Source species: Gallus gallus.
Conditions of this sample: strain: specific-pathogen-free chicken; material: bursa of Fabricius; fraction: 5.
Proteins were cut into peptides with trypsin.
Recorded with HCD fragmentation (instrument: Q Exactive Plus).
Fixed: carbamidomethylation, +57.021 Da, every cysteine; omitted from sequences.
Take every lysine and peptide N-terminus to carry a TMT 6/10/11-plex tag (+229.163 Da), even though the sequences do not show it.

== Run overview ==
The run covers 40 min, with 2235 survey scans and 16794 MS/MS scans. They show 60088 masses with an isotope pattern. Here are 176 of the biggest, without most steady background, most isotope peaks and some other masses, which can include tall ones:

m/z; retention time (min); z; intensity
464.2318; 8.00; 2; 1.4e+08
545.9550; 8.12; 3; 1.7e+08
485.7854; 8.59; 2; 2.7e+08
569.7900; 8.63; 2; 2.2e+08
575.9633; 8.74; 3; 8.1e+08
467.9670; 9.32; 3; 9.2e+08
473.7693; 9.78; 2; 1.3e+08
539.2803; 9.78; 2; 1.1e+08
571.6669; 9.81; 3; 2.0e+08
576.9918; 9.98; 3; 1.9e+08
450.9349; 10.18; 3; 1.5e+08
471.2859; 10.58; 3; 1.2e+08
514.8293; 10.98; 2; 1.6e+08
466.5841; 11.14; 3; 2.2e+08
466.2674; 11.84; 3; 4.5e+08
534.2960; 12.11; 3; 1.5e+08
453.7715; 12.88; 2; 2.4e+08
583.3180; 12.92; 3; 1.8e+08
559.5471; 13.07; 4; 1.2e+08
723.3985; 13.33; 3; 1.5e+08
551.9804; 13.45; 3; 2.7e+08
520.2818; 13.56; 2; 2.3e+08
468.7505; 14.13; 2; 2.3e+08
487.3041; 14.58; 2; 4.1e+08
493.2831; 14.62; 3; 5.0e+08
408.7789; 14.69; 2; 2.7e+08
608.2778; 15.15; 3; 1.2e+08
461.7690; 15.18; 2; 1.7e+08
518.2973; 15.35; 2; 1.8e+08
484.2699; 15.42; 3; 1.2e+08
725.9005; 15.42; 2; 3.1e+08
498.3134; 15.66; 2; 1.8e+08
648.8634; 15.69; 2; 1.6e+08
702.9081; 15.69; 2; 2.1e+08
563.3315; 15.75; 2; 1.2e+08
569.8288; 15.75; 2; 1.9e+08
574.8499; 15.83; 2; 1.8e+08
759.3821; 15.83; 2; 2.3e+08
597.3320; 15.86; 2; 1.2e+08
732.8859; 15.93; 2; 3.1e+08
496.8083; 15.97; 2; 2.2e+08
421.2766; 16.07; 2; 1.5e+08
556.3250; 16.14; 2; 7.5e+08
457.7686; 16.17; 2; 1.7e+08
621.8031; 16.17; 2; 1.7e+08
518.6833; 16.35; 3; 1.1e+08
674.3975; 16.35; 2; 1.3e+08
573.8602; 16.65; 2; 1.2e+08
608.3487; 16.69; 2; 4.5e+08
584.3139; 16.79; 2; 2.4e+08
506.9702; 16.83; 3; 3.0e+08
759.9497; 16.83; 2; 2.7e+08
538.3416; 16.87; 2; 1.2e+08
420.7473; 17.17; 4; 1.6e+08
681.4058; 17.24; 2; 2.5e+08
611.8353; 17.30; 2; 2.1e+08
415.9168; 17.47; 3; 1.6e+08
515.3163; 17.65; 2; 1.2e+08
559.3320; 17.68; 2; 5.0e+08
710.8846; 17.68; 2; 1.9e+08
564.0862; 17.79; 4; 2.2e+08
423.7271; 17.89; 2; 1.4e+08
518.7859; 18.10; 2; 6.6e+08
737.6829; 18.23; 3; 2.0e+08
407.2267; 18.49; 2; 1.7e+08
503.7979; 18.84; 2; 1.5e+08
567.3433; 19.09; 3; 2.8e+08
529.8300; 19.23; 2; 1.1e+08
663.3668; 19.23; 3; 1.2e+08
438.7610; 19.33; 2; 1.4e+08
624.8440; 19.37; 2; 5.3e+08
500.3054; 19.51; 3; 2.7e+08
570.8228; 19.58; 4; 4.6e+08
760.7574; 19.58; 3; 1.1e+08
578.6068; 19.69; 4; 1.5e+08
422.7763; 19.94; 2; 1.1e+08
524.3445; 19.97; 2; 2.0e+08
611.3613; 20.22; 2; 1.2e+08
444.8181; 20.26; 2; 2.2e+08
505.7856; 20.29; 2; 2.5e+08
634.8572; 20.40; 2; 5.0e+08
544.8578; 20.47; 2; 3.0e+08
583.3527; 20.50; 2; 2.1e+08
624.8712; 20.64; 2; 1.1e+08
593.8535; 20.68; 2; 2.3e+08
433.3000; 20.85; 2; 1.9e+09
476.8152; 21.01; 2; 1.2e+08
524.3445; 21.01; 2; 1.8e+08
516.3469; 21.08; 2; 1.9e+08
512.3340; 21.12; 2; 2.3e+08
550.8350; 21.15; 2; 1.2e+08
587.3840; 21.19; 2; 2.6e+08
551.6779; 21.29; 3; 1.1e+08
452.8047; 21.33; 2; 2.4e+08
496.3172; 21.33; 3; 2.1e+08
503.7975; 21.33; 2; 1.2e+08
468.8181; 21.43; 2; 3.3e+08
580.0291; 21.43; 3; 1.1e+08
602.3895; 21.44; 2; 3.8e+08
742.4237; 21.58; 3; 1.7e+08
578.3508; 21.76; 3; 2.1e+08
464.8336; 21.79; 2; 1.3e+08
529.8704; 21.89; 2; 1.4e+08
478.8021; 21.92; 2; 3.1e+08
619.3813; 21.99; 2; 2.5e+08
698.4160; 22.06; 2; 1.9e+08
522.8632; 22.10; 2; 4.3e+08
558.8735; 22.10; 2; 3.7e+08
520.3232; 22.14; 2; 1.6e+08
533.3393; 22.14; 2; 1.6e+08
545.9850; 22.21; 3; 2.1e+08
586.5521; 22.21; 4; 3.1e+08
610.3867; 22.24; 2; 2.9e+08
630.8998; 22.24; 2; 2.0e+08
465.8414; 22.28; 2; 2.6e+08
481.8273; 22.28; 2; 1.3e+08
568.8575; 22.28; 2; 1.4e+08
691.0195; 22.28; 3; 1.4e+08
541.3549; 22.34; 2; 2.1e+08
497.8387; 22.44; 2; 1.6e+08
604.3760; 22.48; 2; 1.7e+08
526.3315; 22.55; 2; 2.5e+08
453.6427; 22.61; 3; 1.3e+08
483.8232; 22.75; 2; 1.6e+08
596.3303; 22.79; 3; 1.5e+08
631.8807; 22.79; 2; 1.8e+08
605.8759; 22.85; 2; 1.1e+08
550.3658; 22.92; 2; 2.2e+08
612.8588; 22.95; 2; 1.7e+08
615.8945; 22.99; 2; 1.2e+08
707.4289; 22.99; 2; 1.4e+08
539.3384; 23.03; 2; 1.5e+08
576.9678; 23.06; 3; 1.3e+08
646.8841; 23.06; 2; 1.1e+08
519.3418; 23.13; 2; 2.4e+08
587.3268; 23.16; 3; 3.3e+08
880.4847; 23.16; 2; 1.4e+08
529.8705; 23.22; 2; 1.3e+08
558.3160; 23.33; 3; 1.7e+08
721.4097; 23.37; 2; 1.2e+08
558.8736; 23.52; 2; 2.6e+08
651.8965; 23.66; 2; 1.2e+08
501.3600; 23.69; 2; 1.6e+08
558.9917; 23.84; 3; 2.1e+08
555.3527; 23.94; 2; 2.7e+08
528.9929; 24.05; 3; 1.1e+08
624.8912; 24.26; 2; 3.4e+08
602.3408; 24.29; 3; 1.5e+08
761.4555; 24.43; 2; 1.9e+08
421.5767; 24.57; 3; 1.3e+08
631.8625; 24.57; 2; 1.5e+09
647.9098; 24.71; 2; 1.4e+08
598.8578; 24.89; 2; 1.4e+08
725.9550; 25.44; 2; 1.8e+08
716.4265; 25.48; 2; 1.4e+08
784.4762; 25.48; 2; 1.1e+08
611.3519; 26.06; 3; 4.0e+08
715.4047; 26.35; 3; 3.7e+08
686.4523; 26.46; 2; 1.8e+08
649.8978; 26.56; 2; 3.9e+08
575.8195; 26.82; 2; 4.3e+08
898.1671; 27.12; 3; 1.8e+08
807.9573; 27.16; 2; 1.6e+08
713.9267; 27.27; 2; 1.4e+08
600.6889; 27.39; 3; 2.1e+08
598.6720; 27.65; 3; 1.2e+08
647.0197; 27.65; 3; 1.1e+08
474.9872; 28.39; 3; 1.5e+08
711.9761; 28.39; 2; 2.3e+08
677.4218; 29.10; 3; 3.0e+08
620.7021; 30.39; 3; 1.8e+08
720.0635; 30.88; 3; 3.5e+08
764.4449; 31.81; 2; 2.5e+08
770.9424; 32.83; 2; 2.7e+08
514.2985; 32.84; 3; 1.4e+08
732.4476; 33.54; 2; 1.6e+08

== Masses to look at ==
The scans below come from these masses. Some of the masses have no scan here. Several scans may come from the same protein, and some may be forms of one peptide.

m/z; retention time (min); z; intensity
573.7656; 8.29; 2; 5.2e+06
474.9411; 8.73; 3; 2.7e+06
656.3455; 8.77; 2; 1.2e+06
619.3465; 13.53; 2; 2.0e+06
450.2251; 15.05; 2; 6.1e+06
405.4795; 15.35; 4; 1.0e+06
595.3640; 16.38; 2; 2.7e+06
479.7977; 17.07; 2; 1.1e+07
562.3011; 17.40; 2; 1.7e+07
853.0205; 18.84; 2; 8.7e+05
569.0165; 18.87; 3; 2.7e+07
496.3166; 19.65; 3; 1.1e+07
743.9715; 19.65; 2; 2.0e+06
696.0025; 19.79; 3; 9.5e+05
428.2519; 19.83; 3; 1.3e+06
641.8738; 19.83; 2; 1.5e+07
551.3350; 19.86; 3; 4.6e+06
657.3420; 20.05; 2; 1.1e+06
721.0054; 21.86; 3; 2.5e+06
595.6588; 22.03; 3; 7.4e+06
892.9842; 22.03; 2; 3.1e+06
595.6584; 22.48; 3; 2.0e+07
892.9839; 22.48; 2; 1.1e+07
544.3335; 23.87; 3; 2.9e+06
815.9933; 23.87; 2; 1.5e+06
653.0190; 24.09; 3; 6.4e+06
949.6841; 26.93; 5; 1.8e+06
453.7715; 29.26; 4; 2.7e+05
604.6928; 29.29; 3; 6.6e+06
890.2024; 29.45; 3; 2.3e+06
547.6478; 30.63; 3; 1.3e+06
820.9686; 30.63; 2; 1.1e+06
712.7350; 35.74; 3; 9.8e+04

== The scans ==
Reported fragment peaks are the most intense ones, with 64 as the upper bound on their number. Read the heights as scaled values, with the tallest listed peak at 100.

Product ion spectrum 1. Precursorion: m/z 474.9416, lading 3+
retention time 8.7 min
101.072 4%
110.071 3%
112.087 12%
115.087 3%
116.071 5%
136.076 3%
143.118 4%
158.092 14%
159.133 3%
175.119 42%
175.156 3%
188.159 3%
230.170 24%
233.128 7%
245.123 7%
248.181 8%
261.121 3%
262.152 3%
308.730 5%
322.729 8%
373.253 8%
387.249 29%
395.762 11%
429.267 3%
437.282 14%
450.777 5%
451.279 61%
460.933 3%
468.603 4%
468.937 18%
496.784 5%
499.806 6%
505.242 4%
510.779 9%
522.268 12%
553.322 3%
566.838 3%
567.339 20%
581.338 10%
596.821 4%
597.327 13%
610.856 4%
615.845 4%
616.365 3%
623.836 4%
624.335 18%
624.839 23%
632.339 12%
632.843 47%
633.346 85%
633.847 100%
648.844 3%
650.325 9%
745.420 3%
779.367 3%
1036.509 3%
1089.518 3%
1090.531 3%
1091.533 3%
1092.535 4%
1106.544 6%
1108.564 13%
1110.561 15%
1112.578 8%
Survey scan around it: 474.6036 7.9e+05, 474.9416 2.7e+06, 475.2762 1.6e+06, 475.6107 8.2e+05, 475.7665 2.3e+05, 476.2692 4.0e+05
Sequence: GKEQPYSR
Probability correct: 99%
Protein: Zinc finger CCCH-type containing 4 (ZC3H4, A0A8V0XUM3)
Interpreted peaks: 175.119 is y1, 262.152 is y2, 522.268 is y4, 650.325 is y5, 779.367 is y6, 322.729 is b2++, 387.249 is b3++, 451.279 is b4++, 499.806 is b5++, 581.338 is b6++, 158.092 is y1-NH3, 245.123 is y2-NH3, 505.242 is y4-NH3, 615.845 is b7-H2O++, 468.937 is precursor-H2O+++, 101.072 is immonium Q, 112.087 is immonium R-NH3, 136.076 is immonium Y, 230.170 is intact tag

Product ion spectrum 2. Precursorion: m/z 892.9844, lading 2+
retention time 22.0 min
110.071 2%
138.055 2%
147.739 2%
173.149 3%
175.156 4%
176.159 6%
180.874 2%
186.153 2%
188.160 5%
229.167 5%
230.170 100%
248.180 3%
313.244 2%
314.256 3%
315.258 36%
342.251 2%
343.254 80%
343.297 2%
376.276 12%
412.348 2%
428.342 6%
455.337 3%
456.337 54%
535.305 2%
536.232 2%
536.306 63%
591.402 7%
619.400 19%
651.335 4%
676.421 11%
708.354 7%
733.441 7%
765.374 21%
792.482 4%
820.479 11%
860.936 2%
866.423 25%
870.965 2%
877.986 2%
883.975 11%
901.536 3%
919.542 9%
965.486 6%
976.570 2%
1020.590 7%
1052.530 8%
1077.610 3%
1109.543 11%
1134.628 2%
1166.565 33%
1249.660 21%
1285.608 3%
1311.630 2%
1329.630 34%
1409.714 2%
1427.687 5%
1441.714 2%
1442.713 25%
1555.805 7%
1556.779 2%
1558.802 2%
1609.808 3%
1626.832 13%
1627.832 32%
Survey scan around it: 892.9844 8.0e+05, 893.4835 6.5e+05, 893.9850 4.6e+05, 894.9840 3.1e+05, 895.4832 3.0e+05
Sequence: IIYGGSVTGGN[+0.9840]CK
Probability correct: 99%
Protein: Triosephosphate isomerase (TPI1, P00940)
Interpreted peaks: 376.276 is y1, 536.306 is y2, 651.335 is y3, 708.354 is y4, 765.374 is y5, 866.423 is y6, 965.486 is y7, 1052.530 is y8, 1109.543 is y9, 1166.565 is y10, 1329.630 is y11, 1442.713 is y12, 343.254 is b1, 456.337 is b2, 619.400 is b3, 676.421 is b4, 733.441 is b5, 820.479 is b6, 919.542 is b7, 1020.590 is b8, 1077.610 is b9, 1134.628 is b10, 1249.660 is b11, 901.536 is b7-H2O, 315.258 is a1, 428.342 is a2, 591.402 is a3, 792.482 is a6, 883.975 is precursor-H2O++, 230.170 is intact tag

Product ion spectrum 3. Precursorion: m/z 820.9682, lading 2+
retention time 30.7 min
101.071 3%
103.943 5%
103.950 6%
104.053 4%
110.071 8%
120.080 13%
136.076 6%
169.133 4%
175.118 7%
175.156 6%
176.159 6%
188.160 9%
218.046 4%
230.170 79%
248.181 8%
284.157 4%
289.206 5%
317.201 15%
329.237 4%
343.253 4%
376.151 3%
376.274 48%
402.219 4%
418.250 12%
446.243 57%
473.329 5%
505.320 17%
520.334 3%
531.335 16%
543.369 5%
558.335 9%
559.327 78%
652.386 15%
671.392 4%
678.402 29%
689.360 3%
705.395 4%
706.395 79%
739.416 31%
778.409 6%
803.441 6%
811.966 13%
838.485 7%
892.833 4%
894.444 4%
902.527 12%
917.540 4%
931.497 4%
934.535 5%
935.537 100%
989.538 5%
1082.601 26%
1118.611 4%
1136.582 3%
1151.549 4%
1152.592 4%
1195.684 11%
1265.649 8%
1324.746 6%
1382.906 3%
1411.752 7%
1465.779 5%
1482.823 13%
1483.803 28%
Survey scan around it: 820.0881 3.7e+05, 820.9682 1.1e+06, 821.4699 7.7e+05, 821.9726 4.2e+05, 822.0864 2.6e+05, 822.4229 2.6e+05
Sequence: SELFPVSFEK
Probability correct: 99%
Protein: Transcription termination factor 2 (TTF2, A0A8V0XP21)
Interpreted peaks: 376.274 is y1, 505.320 is y2, 652.386 is y3, 739.416 is y4, 838.485 is y5, 935.537 is y6, 1082.601 is y7, 1195.684 is y8, 1324.746 is y9, 317.201 is b1, 446.243 is b2, 559.327 is b3, 706.395 is b4, 803.441 is b5, 902.527 is b6, 989.538 is b7, 1265.649 is b9, 1118.611 is b8-H2O, 289.206 is a1, 418.250 is a2, 531.335 is a3, 678.402 is a4, 811.966 is precursor-H2O++, 284.157 is int(PVS), 120.080 is immonium F, 230.170 is intact tag

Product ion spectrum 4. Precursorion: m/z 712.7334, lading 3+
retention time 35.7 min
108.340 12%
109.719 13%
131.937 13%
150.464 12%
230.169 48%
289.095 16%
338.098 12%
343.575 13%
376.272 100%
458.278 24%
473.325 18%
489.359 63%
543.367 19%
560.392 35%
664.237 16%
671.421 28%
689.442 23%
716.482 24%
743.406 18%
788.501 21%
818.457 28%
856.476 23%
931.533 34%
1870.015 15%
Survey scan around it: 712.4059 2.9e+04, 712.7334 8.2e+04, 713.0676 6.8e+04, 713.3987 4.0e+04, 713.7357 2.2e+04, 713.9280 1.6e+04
Sequence: SLLQM[+15.9949]LCQ[+0.9840]QVEALK
Probability correct: 40%
Alternatives: SLLQM[+15.9949]LCQQ[+0.9840]VEALK, probability 35%; SLLQM[+15.9949]LCQQVEALK selected as M+1, probability 15%
Protein: E3 SUMO-protein ligase RanBP2 (LOC776067, A0A8V0YU42)
Interpreted peaks (first sequence): 376.272 is y1, 489.359 is y2, 560.392 is y3, 689.442 is y4, 788.501 is y5, 543.367 is b3, 671.421 is b4, 818.457 is b5, 931.533 is b6, 230.169 is intact tag

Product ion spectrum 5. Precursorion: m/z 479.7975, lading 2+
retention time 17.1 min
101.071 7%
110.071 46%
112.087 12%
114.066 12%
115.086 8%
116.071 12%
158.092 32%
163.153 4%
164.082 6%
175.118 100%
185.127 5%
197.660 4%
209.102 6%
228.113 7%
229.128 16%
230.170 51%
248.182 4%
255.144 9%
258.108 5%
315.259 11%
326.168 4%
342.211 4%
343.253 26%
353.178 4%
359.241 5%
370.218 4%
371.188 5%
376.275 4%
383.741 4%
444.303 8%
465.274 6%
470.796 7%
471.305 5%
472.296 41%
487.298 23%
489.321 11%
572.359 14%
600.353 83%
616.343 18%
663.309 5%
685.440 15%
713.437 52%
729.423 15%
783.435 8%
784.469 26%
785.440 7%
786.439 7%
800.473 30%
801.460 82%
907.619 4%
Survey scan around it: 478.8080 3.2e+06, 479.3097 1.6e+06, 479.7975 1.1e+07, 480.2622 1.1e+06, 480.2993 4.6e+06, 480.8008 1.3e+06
Sequence: LEAGIAR
Probability correct: 90%
Protein: Unc-13 homolog D (UNC13D, A0A8V1AQ62)
Interpreted peaks: 175.118 is y1, 359.241 is y3, 487.298 is y5, 616.343 is y6, 343.253 is b1, 472.296 is b2, 600.353 is b4, 713.437 is b5, 784.469 is b6, 158.092 is y1-NH3, 229.128 is y2-NH3, 342.211 is y3-NH3, 315.259 is a1, 444.303 is a2, 572.359 is a4, 685.440 is a5, 470.796 is precursor-H2O++, 185.127 is int(IA), 258.108 is int(EAG), 112.087 is immonium R-NH3, 230.170 is intact tag

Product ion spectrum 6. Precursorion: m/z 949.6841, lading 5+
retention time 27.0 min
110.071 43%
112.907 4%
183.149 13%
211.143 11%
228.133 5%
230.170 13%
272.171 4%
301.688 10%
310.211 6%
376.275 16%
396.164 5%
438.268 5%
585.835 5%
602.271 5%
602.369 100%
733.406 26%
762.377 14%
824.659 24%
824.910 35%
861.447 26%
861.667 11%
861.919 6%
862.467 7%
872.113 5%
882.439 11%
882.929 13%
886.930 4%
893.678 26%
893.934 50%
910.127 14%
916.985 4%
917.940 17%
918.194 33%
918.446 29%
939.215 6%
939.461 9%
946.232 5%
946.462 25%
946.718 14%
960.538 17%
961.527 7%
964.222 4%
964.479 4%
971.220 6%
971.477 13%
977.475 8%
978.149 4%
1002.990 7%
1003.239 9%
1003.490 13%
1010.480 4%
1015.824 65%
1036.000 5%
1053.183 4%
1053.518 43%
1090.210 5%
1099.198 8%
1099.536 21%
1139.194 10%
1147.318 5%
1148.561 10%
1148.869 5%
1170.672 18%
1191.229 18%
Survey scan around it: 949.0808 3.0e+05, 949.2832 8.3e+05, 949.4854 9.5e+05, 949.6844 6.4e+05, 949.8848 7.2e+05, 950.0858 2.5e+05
Sequence: ASTSADLGEKDDDVYKTEDSDDIHFEPIVQMPEK selected as M+3
Probability correct: 90%
Protein: E3 SUMO-protein ligase RanBP2 (LOC776067, A0A8V0YU42)
Interpreted peaks: 376.275 is y1, 602.369 is y3, 301.688 is y3++, 733.406 is y4, 960.538 is y6, 1170.672 is y8, 585.835 is y8++, 762.377 is b6, 824.910 is b12++, 882.439 is b13++, 910.127 is b19+++, 977.475 is b21+++, 1015.824 is b22+++, 1053.518 is b23+++, 1099.198 is b24+++, 1191.229 is b26+++, 183.149 is int(PI-CO), 211.143 is int(PI), 228.133 is int(VQ), 310.211 is int(PIV), 438.268 is int(PIVQ), 110.071 is immonium H, 230.170 is intact tag, 1099.536 is b24+++ 13C

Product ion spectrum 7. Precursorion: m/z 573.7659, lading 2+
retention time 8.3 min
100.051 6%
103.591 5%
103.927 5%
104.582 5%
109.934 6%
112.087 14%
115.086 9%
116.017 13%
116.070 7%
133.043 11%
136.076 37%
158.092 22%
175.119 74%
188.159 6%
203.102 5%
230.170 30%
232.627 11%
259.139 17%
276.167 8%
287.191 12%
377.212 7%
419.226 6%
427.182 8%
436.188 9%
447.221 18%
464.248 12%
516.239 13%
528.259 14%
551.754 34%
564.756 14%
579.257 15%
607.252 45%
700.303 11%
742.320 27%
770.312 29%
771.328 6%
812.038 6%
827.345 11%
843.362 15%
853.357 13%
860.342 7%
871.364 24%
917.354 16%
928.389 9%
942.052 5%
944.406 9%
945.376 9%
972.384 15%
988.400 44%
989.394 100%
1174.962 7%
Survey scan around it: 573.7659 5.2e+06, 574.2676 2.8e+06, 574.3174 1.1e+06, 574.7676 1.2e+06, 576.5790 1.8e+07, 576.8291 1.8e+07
Sequence: GCCYTTR
Probability correct: 99%
Protein: Ribosomal L1 domain-containing protein 1 (RSL1D1, A0A8V0ZD69)
Interpreted peaks: 175.119 is y1, 276.167 is y2, 377.212 is y3, 700.303 is y5, 860.342 is y6, 287.191 is b1, 447.221 is b2, 607.252 is b3, 770.312 is b4, 871.364 is b5, 158.092 is y1-NH3, 259.139 is y2-NH3, 853.357 is b5-H2O, 419.226 is a2, 579.257 is a3, 742.320 is a4, 843.362 is a5, 564.756 is precursor-H2O++, 203.102 is int(TT), 112.087 is immonium R-NH3, 133.043 is immonium C(cam), 136.076 is immonium Y, 230.170 is intact tag

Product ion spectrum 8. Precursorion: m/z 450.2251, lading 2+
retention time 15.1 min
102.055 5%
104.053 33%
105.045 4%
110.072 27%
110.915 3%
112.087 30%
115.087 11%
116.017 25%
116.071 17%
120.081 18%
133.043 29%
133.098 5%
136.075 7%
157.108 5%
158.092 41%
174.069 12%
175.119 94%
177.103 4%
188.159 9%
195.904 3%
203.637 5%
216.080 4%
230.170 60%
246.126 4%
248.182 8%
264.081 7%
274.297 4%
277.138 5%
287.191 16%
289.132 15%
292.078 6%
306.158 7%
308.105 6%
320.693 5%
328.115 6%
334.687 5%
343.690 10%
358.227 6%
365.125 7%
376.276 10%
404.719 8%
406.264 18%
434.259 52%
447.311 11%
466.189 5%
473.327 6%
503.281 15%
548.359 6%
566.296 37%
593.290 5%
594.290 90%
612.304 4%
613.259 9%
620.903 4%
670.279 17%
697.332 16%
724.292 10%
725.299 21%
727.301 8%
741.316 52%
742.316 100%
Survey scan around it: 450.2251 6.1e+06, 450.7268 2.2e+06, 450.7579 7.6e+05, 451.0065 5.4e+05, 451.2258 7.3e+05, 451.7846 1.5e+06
Sequence: not identified

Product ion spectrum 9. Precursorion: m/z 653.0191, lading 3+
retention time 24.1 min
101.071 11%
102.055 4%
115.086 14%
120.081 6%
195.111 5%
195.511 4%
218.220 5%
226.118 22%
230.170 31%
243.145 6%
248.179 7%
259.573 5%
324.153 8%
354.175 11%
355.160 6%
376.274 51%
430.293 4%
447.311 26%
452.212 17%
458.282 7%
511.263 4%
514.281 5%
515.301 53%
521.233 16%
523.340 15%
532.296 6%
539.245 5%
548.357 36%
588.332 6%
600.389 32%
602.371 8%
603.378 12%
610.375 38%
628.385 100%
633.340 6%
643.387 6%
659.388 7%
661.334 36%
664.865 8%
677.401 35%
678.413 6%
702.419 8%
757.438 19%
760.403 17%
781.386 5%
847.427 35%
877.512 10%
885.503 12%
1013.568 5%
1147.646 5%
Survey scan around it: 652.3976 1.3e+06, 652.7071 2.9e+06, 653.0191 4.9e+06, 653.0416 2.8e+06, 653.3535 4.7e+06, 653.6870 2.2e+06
Sequence: TNSEVSPQQFSFK
Probability correct: 99%
Protein: E3 SUMO-protein ligase RanBP2 (LOC776067, A0A8V0YU42)
Interpreted peaks: 376.274 is y1, 523.340 is y2, 610.375 is y3, 757.438 is y4, 885.503 is y5, 1013.568 is y6, 532.296 is b3, 661.334 is b4, 760.403 is b5, 847.427 is b6, 514.281 is b3-H2O, 633.340 is a4, 354.175 is int(PQQ), 101.071 is immonium Q, 102.055 is immonium E, 120.081 is immonium F, 230.170 is intact tag

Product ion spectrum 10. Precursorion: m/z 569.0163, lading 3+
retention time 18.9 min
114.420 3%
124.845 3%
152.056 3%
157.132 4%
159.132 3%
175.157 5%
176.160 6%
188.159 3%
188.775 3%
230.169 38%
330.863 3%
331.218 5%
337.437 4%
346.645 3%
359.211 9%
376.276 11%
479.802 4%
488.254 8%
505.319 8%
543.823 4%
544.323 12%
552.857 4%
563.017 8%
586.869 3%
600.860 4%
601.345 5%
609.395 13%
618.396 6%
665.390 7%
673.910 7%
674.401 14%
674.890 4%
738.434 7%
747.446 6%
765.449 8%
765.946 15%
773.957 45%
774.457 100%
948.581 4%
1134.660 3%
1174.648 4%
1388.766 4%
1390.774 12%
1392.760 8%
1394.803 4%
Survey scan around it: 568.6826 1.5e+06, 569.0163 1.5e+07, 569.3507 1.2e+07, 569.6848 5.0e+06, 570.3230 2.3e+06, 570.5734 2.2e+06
Sequence: EEIKELEK
Probability correct: 99%
Protein: Ribosomal L1 domain-containing protein 1 (RSL1D1, A0A8V0ZD69)
Interpreted peaks: 376.276 is y1, 505.319 is y2, 618.396 is y3, 747.446 is y4, 552.857 is y5++, 609.395 is y6++, 673.910 is y7++, 359.211 is b1, 488.254 is b2, 601.345 is b3, 479.802 is b4++, 544.323 is b5++, 600.860 is b6++, 665.390 is b7++, 331.218 is a1, 563.017 is precursor-H2O+++, 230.169 is intact tag

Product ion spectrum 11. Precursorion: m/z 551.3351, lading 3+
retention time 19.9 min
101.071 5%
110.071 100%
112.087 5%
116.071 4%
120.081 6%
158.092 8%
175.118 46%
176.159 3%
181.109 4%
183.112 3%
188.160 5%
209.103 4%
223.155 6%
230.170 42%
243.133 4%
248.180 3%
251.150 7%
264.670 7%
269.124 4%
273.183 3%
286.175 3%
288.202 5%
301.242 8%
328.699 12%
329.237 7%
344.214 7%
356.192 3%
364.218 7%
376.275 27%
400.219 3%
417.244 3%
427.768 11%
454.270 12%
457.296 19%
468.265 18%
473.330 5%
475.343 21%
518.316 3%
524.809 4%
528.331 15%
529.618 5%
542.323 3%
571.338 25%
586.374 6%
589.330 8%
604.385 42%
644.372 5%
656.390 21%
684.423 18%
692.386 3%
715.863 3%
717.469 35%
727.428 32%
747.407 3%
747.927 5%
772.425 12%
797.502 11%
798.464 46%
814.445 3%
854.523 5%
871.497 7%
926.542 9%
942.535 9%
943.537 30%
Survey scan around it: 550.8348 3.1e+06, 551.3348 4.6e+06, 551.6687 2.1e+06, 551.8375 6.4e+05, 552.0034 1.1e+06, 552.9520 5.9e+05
Sequence: NIAQAAHLEVK
Probability correct: 99%
Protein: E3 SUMO-protein ligase RanBP2 (LOC776067, A0A8V0YU42)
Interpreted peaks: 376.275 is y1, 475.343 is y2, 604.385 is y3, 717.469 is y4, 854.523 is y5, 427.768 is y5++, 344.214 is b1, 457.296 is b2, 528.331 is b3, 656.390 is b4, 727.428 is b5, 798.464 is b6, 468.265 is b7++, 524.809 is b8++, 589.330 is b9++, 586.374 is y3-H2O, 181.109 is int(AH-CO), 209.103 is int(AH), 223.155 is int(HL-CO), 243.133 is int(LE), 251.150 is int(HL), 101.071 is immonium Q, 110.071 is immonium H, 230.170 is intact tag

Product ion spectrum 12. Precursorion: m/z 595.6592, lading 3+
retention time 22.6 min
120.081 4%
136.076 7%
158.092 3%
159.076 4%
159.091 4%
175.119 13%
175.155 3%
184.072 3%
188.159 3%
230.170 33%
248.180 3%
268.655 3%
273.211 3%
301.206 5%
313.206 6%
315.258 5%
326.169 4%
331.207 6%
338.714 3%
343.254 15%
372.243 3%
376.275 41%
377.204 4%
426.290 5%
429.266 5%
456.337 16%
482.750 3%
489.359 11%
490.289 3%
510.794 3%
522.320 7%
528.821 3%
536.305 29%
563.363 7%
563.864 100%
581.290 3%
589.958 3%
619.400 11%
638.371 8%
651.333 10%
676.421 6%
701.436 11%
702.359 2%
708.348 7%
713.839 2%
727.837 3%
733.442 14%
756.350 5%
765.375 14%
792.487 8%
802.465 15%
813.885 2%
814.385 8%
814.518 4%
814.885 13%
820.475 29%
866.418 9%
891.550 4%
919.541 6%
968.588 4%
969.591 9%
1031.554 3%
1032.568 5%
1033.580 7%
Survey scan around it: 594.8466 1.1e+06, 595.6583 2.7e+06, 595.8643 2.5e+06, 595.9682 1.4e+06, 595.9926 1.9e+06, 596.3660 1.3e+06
The same neutral mass as scan 2, in a different charge state. Shared peaks include scan 2's b6, b7, y1, y2, y3, y4, y5 and y6.
Sequence: IIYGGSVTGGN[+0.9840]CK
Probability correct: 99%
Protein: Triosephosphate isomerase (TPI1, P00940)
Interpreted peaks: 376.275 is y1, 536.305 is y2, 268.655 is y2++, 651.333 is y3, 326.169 is y3++, 708.348 is y4, 765.375 is y5, 866.418 is y6, 343.254 is b1, 456.337 is b2, 619.400 is b3, 676.421 is b4, 733.442 is b5, 820.475 is b6, 919.541 is b7, 802.465 is b6-H2O, 315.258 is a1, 891.550 is a7, 159.076 is int(TG), 136.076 is immonium Y, 230.170 is intact tag

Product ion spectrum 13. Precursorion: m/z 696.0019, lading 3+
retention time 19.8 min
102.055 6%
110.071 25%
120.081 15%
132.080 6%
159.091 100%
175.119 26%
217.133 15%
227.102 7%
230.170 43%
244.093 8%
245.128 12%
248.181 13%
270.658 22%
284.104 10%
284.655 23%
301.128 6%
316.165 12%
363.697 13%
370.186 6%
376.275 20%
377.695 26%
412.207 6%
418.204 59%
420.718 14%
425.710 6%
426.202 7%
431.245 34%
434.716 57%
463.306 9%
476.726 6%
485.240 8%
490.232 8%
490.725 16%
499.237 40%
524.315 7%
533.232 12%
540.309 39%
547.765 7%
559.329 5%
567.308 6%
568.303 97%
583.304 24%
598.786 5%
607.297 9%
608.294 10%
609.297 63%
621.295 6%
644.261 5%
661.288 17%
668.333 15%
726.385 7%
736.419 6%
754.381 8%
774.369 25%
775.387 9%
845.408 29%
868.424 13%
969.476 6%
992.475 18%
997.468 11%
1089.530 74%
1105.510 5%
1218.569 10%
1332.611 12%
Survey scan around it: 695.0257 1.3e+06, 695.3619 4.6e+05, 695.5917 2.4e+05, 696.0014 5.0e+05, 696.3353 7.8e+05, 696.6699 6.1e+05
Sequence: SGGHWNEPFALQDGGER
Probability correct: 99%
Protein: Non-lysosomal glucosylceramidase (GBA2, A0A8V0Y789)
Interpreted peaks: 175.119 is y1, 418.204 is y4, 533.232 is y5, 661.288 is y6, 774.369 is y7, 845.408 is y8, 992.475 is y9, 1089.530 is y10, 1218.569 is y11, 1332.611 is y12, 431.245 is b3, 568.303 is b4, 284.655 is b4++, 754.381 is b5, 377.695 is b5++, 868.424 is b6, 434.716 is b6++, 997.468 is b7, 499.237 is b7++, 547.765 is b8++, 621.295 is b9++, 644.261 is y6-NH3, 425.710 is b6-H2O++, 426.202 is b6-NH3++, 490.232 is b7-H2O++, 490.725 is b7-NH3++, 540.309 is a4, 726.385 is a5, 969.476 is a7, 217.133 is int(PF-CO), 227.102 is int(EP), 244.093 is int(NE), 245.128 is int(PF), 301.128 is int(WN), 316.165 is int(PFA), 102.055 is immonium E, 110.071 is immonium H, 120.081 is immonium F, 159.091 is immonium W, 230.170 is intact tag

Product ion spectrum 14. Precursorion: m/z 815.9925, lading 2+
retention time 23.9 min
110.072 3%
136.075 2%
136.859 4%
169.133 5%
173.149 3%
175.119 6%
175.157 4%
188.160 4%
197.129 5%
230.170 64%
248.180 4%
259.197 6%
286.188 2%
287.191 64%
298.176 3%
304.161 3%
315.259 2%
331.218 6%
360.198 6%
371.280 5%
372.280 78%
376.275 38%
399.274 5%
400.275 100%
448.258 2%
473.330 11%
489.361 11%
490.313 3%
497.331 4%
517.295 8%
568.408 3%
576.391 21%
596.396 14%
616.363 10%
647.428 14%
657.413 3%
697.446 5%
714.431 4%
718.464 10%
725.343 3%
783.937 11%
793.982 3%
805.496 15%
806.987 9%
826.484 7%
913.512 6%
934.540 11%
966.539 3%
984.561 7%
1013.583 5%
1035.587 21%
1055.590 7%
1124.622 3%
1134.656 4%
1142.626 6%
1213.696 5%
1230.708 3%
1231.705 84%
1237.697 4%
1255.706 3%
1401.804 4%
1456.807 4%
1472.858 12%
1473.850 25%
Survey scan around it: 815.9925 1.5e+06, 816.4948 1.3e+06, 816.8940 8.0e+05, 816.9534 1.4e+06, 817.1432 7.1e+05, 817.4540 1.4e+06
Sequence: GIPVTESAASLK
Probability correct: 99%
Protein: E3 SUMO-protein ligase RanBP2 (LOC776067, A0A8V0YU42)
Interpreted peaks: 376.275 is y1, 489.361 is y2, 576.391 is y3, 647.428 is y4, 718.464 is y5, 805.496 is y6, 934.540 is y7, 1035.587 is y8, 1134.656 is y9, 1231.705 is y10, 616.363 is y10++, 287.191 is b1, 400.275 is b2, 497.331 is b3, 596.396 is b4, 697.446 is b5, 826.484 is b6, 913.512 is b7, 984.561 is b8, 1055.590 is b9, 1142.626 is b10, 1255.706 is b11, 1213.696 is y10-H2O, 966.539 is b8-H2O, 1124.622 is b10-H2O, 1237.697 is b11-H2O, 259.197 is a1, 372.280 is a2, 806.987 is precursor-H2O++, 169.133 is int(PV-CO), 197.129 is int(PV), 298.176 is int(PVT), 230.170 is intact tag

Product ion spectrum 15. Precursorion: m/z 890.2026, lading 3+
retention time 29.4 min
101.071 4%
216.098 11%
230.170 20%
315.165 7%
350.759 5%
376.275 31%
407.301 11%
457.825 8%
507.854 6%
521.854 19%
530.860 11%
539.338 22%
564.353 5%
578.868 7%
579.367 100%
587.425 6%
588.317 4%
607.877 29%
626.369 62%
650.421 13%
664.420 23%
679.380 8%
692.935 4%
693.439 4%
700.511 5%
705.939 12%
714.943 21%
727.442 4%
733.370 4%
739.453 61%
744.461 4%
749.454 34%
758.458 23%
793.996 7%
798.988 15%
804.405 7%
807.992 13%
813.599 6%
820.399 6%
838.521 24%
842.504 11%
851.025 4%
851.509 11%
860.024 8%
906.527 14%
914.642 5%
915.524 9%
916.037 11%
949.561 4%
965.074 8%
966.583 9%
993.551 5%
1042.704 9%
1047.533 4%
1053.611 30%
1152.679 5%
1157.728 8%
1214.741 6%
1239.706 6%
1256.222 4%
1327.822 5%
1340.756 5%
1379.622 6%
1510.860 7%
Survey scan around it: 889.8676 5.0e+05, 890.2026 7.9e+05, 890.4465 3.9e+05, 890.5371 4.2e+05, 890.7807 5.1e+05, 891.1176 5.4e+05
Sequence: KLLTQN[+0.9840]GITSVSQVISYK selected as M+1
Probability correct: 90%
Protein: Ribosomal L1 domain-containing protein 1 (RSL1D1, A0A8V0ZD69)
Interpreted peaks: 376.275 is y1, 539.338 is y2, 626.369 is y3, 739.453 is y4, 838.521 is y5, 966.583 is y6, 1053.611 is y7, 1152.679 is y8, 1239.706 is y9, 1340.756 is y10, 1510.860 is y12, 587.425 is b1, 700.511 is b2, 350.759 is b2++, 813.599 is b3, 407.301 is b3++, 914.642 is b4, 457.825 is b4++, 1042.704 is b5, 521.854 is b5++, 1157.728 is b6, 579.367 is b6++, 1214.741 is b7, 607.877 is b7++, 1327.822 is b8, 664.420 is b8++, 714.943 is b9++, 758.458 is b10++, 807.992 is b11++, 851.509 is b12++, 965.074 is b14++, 949.561 is y6-NH3, 705.939 is b9-H2O++, 749.454 is b10-H2O++, 798.988 is b11-H2O++, 842.504 is b12-H2O++, 906.527 is b13-H2O++, 216.098 is int(SQ), 315.165 is int(VSQ), 101.071 is immonium Q, 230.170 is intact tag

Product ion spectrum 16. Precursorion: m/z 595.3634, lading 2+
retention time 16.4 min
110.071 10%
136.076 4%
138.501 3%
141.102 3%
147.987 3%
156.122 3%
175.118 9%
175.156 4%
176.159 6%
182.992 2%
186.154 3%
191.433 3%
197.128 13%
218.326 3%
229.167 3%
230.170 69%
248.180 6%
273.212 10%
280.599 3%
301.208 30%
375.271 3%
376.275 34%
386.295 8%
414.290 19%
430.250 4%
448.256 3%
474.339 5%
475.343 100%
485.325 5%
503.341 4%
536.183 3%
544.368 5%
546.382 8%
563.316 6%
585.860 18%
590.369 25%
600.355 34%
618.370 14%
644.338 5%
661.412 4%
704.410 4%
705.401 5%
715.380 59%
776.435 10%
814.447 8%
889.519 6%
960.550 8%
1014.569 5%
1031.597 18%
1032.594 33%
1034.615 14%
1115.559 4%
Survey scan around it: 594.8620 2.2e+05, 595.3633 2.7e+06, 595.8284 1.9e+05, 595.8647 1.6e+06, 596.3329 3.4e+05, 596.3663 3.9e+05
Sequence: AIADN[+0.9840]VK
Probability correct: 99%
Protein: Triosephosphate isomerase (TPI1, P00940)
Interpreted peaks: 376.275 is y1, 475.343 is y2, 590.369 is y3, 705.401 is y4, 776.435 is y5, 889.519 is y6, 301.208 is b1, 414.290 is b2, 485.325 is b3, 600.355 is b4, 715.380 is b5, 814.447 is b6, 273.212 is a1, 386.295 is a2, 230.170 is intact tag

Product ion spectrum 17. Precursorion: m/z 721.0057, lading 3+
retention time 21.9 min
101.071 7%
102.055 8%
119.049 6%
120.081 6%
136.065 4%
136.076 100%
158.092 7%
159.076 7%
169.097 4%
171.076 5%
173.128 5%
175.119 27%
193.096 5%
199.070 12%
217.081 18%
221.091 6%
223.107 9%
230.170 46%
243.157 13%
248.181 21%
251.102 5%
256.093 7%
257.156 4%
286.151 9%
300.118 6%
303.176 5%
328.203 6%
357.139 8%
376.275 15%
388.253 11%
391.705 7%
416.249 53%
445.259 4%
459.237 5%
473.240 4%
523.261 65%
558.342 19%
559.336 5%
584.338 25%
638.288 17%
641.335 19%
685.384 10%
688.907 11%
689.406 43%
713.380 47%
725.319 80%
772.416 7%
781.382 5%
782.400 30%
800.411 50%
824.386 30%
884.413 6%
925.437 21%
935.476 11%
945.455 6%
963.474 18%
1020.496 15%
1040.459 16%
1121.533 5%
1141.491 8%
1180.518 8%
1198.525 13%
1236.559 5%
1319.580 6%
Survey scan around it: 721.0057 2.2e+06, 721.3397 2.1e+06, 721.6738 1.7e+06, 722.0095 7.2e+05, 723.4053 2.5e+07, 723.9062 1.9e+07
Sequence: WPAESYGTDTVSDGYQR
Probability correct: 99%
Protein: E3 SUMO-protein ligase RanBP2 (LOC776067, A0A8V0YU42)
Interpreted peaks: 175.119 is y1, 303.176 is y2, 523.261 is y4, 638.288 is y5, 725.319 is y6, 824.386 is y7, 925.437 is y8, 1040.459 is y9, 1198.525 is y11, 416.249 is b1, 584.338 is b3, 713.380 is b4, 800.411 is b5, 963.474 is b6, 1020.496 is b7, 1121.533 is b8, 1236.559 is b9, 158.092 is y1-NH3, 286.151 is y2-NH3, 1180.518 is y11-H2O, 782.400 is b5-H2O, 945.455 is b6-H2O, 388.253 is a1, 685.384 is a4, 772.416 is a5, 935.476 is a6, 159.076 is int(GT), 169.097 is int(PA), 193.096 is int(YG-CO), 199.070 is int(ES-H2O), 217.081 is int(ES), 221.091 is int(YG), 223.107 is int(SY-CO), 251.102 is int(SY), 101.071 is immonium Q, 102.055 is immonium E, 136.076 is immonium Y, 230.170 is intact tag

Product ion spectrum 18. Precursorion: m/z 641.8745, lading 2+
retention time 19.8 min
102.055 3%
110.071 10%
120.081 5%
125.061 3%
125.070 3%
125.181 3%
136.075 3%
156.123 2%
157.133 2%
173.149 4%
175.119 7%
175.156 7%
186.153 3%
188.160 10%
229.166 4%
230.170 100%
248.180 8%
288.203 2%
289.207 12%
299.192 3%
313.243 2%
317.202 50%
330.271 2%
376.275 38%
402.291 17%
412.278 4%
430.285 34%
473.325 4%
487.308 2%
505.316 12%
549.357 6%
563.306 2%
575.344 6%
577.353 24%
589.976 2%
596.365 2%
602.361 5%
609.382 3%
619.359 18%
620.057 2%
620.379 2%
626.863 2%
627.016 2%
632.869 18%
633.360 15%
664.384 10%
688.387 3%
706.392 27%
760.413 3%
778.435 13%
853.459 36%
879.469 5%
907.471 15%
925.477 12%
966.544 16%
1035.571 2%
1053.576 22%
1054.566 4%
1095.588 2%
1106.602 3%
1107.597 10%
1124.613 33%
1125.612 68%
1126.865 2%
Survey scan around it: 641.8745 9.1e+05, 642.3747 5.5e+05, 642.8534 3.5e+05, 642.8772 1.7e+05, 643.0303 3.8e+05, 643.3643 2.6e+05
Sequence: SIFSNEK
Probability correct: 99%
Protein: E3 SUMO-protein ligase RanBP2 (LOC776067, A0A8V0YU42)
Interpreted peaks: 376.275 is y1, 505.316 is y2, 619.359 is y3, 706.392 is y4, 853.459 is y5, 966.544 is y6, 317.202 is b1, 430.285 is b2, 577.353 is b3, 664.384 is b4, 778.435 is b5, 907.471 is b6, 487.308 is y2-H2O, 688.387 is y4-H2O, 412.278 is b2-H2O, 760.413 is b5-H2O, 289.207 is a1, 402.291 is a2, 549.357 is a3, 879.469 is a6, 632.869 is precursor-H2O++, 633.360 is precursor-NH3++, 102.055 is immonium E, 120.081 is immonium F, 230.170 is intact tag

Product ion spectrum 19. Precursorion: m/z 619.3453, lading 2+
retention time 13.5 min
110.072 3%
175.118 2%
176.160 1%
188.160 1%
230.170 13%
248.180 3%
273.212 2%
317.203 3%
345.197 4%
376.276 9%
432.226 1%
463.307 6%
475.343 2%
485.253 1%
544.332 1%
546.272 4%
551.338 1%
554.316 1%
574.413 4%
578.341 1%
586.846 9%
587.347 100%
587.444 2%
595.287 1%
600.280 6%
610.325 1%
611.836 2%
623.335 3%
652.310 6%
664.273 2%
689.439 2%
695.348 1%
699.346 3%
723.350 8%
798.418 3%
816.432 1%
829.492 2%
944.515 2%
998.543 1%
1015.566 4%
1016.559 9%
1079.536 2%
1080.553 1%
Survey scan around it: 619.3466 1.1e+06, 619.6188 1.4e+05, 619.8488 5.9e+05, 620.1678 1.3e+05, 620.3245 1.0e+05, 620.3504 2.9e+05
Sequence: DGM[+15.9949]DVVK
Probability correct: 90%
Protein: E3 SUMO-protein ligase RanBP2 (LOC776067, A0A8V0YU42)
Interpreted peaks: 376.276 is y1, 475.343 is y2, 574.413 is y3, 689.439 is y4, 345.197 is b1, 829.492 is y6-CH4SO, 485.253 is b3-CH4SO, 600.280 is b4-CH4SO, 699.346 is b5-CH4SO, 798.418 is b6-CH4SO, 317.203 is a1, 587.347 is precursor-CH4SO++, 230.170 is intact tag

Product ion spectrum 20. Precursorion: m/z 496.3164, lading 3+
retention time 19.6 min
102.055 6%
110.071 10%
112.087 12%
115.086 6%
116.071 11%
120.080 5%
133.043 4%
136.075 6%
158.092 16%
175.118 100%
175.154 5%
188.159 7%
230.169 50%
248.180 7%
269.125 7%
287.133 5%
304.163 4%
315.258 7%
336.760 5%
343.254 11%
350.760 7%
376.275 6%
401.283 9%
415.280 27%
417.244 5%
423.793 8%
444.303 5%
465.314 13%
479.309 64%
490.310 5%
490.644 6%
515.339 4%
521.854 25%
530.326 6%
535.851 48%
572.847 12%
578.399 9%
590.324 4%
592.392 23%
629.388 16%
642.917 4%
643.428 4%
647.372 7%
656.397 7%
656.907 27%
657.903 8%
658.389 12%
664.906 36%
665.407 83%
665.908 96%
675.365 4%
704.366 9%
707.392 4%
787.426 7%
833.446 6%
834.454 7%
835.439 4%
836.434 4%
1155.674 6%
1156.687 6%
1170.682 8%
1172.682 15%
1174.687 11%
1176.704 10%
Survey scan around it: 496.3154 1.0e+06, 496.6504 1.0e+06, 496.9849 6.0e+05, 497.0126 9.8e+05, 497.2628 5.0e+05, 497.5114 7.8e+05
Sequence: LKEQLLER
Probability correct: 99%
Protein: E3 SUMO-protein ligase RanBP2 (LOC776067, A0A8V0YU42)
Interpreted peaks: 175.118 is y1, 304.163 is y2, 417.244 is y3, 530.326 is y4, 658.389 is y5, 787.426 is y6, 572.847 is y7++, 343.254 is b1, 350.760 is b2++, 415.280 is b3++, 479.309 is b4++, 535.851 is b5++, 592.392 is b6++, 656.907 is b7++, 158.092 is y1-NH3, 287.133 is y2-NH3, 315.258 is a1, 490.310 is precursor-H2O+++, 490.644 is precursor-NH3+++, 102.055 is immonium E, 112.087 is immonium R-NH3, 230.169 is intact tag

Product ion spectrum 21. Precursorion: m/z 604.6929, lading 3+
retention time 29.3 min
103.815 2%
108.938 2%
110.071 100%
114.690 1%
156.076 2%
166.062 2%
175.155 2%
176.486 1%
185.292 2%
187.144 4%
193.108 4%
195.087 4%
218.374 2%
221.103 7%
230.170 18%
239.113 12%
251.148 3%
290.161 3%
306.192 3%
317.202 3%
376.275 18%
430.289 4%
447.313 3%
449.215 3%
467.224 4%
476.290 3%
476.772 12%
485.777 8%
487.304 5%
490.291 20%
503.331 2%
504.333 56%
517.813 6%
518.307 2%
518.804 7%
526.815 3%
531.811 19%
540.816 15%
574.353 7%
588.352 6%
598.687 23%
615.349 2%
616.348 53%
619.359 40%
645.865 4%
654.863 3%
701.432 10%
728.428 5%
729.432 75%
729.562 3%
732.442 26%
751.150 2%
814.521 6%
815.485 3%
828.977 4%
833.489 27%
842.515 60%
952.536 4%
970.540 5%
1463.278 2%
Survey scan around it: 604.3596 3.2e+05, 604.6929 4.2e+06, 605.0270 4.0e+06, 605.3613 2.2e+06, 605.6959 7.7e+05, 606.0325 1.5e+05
Sequence: SLGELIHTLN[+0.9840]GAK
Probability correct: 99%
Protein: Triosephosphate isomerase (TPI1, P00940)
Interpreted peaks: 376.275 is y1, 447.313 is y2, 504.333 is y3, 619.359 is y4, 732.442 is y5, 833.489 is y6, 970.540 is y7, 485.777 is y7++, 317.202 is b1, 430.289 is b2, 487.304 is b3, 616.348 is b4, 729.432 is b5, 842.515 is b6, 490.291 is b7++, 540.816 is b8++, 654.863 is b10++, 815.485 is y6-H2O, 952.536 is y7-H2O, 476.772 is y7-H2O++, 531.811 is b8-H2O++, 588.352 is b9-H2O++, 645.865 is b10-H2O++, 701.432 is a5, 814.521 is a6, 598.687 is precursor-H2O+++, 221.103 is int(HT-H2O), 239.113 is int(HT), 251.148 is int(IH), 467.224 is int(HTLN[+0.9840]), 110.071 is immonium H, 230.170 is intact tag

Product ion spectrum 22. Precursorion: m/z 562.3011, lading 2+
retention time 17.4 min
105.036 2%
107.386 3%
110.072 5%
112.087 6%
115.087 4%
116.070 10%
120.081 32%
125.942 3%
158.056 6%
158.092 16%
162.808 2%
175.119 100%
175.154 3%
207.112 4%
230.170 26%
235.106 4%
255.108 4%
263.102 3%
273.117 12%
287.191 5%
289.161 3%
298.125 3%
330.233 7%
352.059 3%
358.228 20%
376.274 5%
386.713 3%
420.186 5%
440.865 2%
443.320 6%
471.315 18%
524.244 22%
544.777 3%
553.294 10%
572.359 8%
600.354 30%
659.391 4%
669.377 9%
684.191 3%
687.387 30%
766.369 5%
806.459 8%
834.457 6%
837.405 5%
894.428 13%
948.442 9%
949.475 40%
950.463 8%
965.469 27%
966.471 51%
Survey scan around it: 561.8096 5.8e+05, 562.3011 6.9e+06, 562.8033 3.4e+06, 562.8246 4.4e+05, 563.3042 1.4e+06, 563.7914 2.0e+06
Sequence: GALESFDR
Probability correct: 99%
Protein: E3 SUMO-protein ligase RanBP2 (LOC776067, A0A8V0YU42)
Interpreted peaks: 175.119 is y1, 524.244 is y4, 766.369 is y6, 837.405 is y7, 287.191 is b1, 358.228 is b2, 471.315 is b3, 600.354 is b4, 687.387 is b5, 834.457 is b6, 949.475 is b7, 158.092 is y1-NH3, 273.117 is y2-NH3, 420.186 is y3-NH3, 669.377 is b5-H2O, 330.233 is a2, 443.320 is a3, 572.359 is a4, 659.391 is a5, 806.459 is a6, 553.294 is precursor-H2O++, 207.112 is int(SF-CO), 235.106 is int(SF), 263.102 is int(FD), 112.087 is immonium R-NH3, 120.081 is immonium F, 230.170 is intact tag

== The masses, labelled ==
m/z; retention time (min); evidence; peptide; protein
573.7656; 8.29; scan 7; GCCYTTR; RSL1D1
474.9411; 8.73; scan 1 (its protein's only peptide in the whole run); GKEQPYSR; ZC3H4 (rests on one peptide)
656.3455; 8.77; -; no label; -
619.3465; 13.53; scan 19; DGM[+15.9949]DVVK; E3 SUMO-protein ligase RanBP2 (A0A8V0YU42)
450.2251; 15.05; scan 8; no label; -
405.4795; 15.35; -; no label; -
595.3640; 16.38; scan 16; AIADN[+0.9840]VK; TPI1
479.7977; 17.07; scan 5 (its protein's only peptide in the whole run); LEAGIAR; UNC13D (rests on one peptide)
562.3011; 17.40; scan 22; GALESFDR; E3 SUMO-protein ligase RanBP2 (A0A8V0YU42)
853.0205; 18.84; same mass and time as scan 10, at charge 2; EEIKELEK; RSL1D1
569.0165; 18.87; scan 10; EEIKELEK; RSL1D1
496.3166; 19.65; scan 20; LKEQLLER; E3 SUMO-protein ligase RanBP2 (A0A8V0YU42)
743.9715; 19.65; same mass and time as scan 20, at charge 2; LKEQLLER; E3 SUMO-protein ligase RanBP2 (A0A8V0YU42)
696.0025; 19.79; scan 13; SGGHWNEPFALQDGGER; GBA2
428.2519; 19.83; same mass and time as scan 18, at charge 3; SIFSNEK; E3 SUMO-protein ligase RanBP2 (A0A8V0YU42)
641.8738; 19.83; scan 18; SIFSNEK; E3 SUMO-protein ligase RanBP2 (A0A8V0YU42)
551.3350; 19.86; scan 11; NIAQAAHLEVK; E3 SUMO-protein ligase RanBP2 (A0A8V0YU42)
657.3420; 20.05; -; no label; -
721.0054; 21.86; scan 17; WPAESYGTDTVSDGYQR; E3 SUMO-protein ligase RanBP2 (A0A8V0YU42)
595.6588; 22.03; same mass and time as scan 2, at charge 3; IIYGGSVTGGN[+0.9840]CK; TPI1
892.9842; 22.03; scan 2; IIYGGSVTGGN[+0.9840]CK; TPI1
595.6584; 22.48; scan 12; IIYGGSVTGGN[+0.9840]CK; TPI1
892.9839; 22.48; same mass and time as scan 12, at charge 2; IIYGGSVTGGN[+0.9840]CK; TPI1
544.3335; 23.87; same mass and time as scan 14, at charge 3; GIPVTESAASLK; E3 SUMO-protein ligase RanBP2 (A0A8V0YU42)
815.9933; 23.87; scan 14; GIPVTESAASLK; E3 SUMO-protein ligase RanBP2 (A0A8V0YU42)
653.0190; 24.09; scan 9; TNSEVSPQQFSFK; E3 SUMO-protein ligase RanBP2 (A0A8V0YU42)
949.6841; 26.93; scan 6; ASTSADLGEKDDDVYKTEDSDDIHFEPIVQMPEK selected as M+3; E3 SUMO-protein ligase RanBP2 (A0A8V0YU42)
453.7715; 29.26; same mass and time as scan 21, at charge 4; SLGELIHTLN[+0.9840]GAK; TPI1
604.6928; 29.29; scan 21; SLGELIHTLN[+0.9840]GAK; TPI1
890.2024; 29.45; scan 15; KLLTQN[+0.9840]GITSVSQVISYK selected as M+1; RSL1D1
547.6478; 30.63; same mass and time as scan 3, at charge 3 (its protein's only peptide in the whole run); SELFPVSFEK; TTF2 (rests on one peptide)
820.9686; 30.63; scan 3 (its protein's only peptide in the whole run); SELFPVSFEK; TTF2 (rests on one peptide)
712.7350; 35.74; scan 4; SLLQM[+15.9949]LCQ[+0.9840]QVEALK (uncertain); E3 SUMO-protein ligase RanBP2 (A0A8V0YU42)

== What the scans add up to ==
- Scans 2, 12, 16 and 21: 3 peptides of Triosephosphate isomerase (TPI1, P00940). These scans cover residues 20-32, 149-155 and 206-218 of its 248 residues.
- Scans 4, 6, 9, 11, 14, 17, 18, 19, 20 and 22: 10 peptides of E3 SUMO-protein ligase RanBP2 (LOC776067, A0A8V0YU42). These scans cover residues 135-142, 258-265, 767-777, 810-823, 843-859, 1423-1434, 1480-1492, 1801-1834, 2334-2340 and 2998-3004 of its 3028 residues.
- Scans 7, 10 and 15: 3 peptides of Ribosomal L1 domain-containing protein 1 (RSL1D1, A0A8V0ZD69). These scans cover residues 93-110, 186-192 and 394-401 of its 443 residues.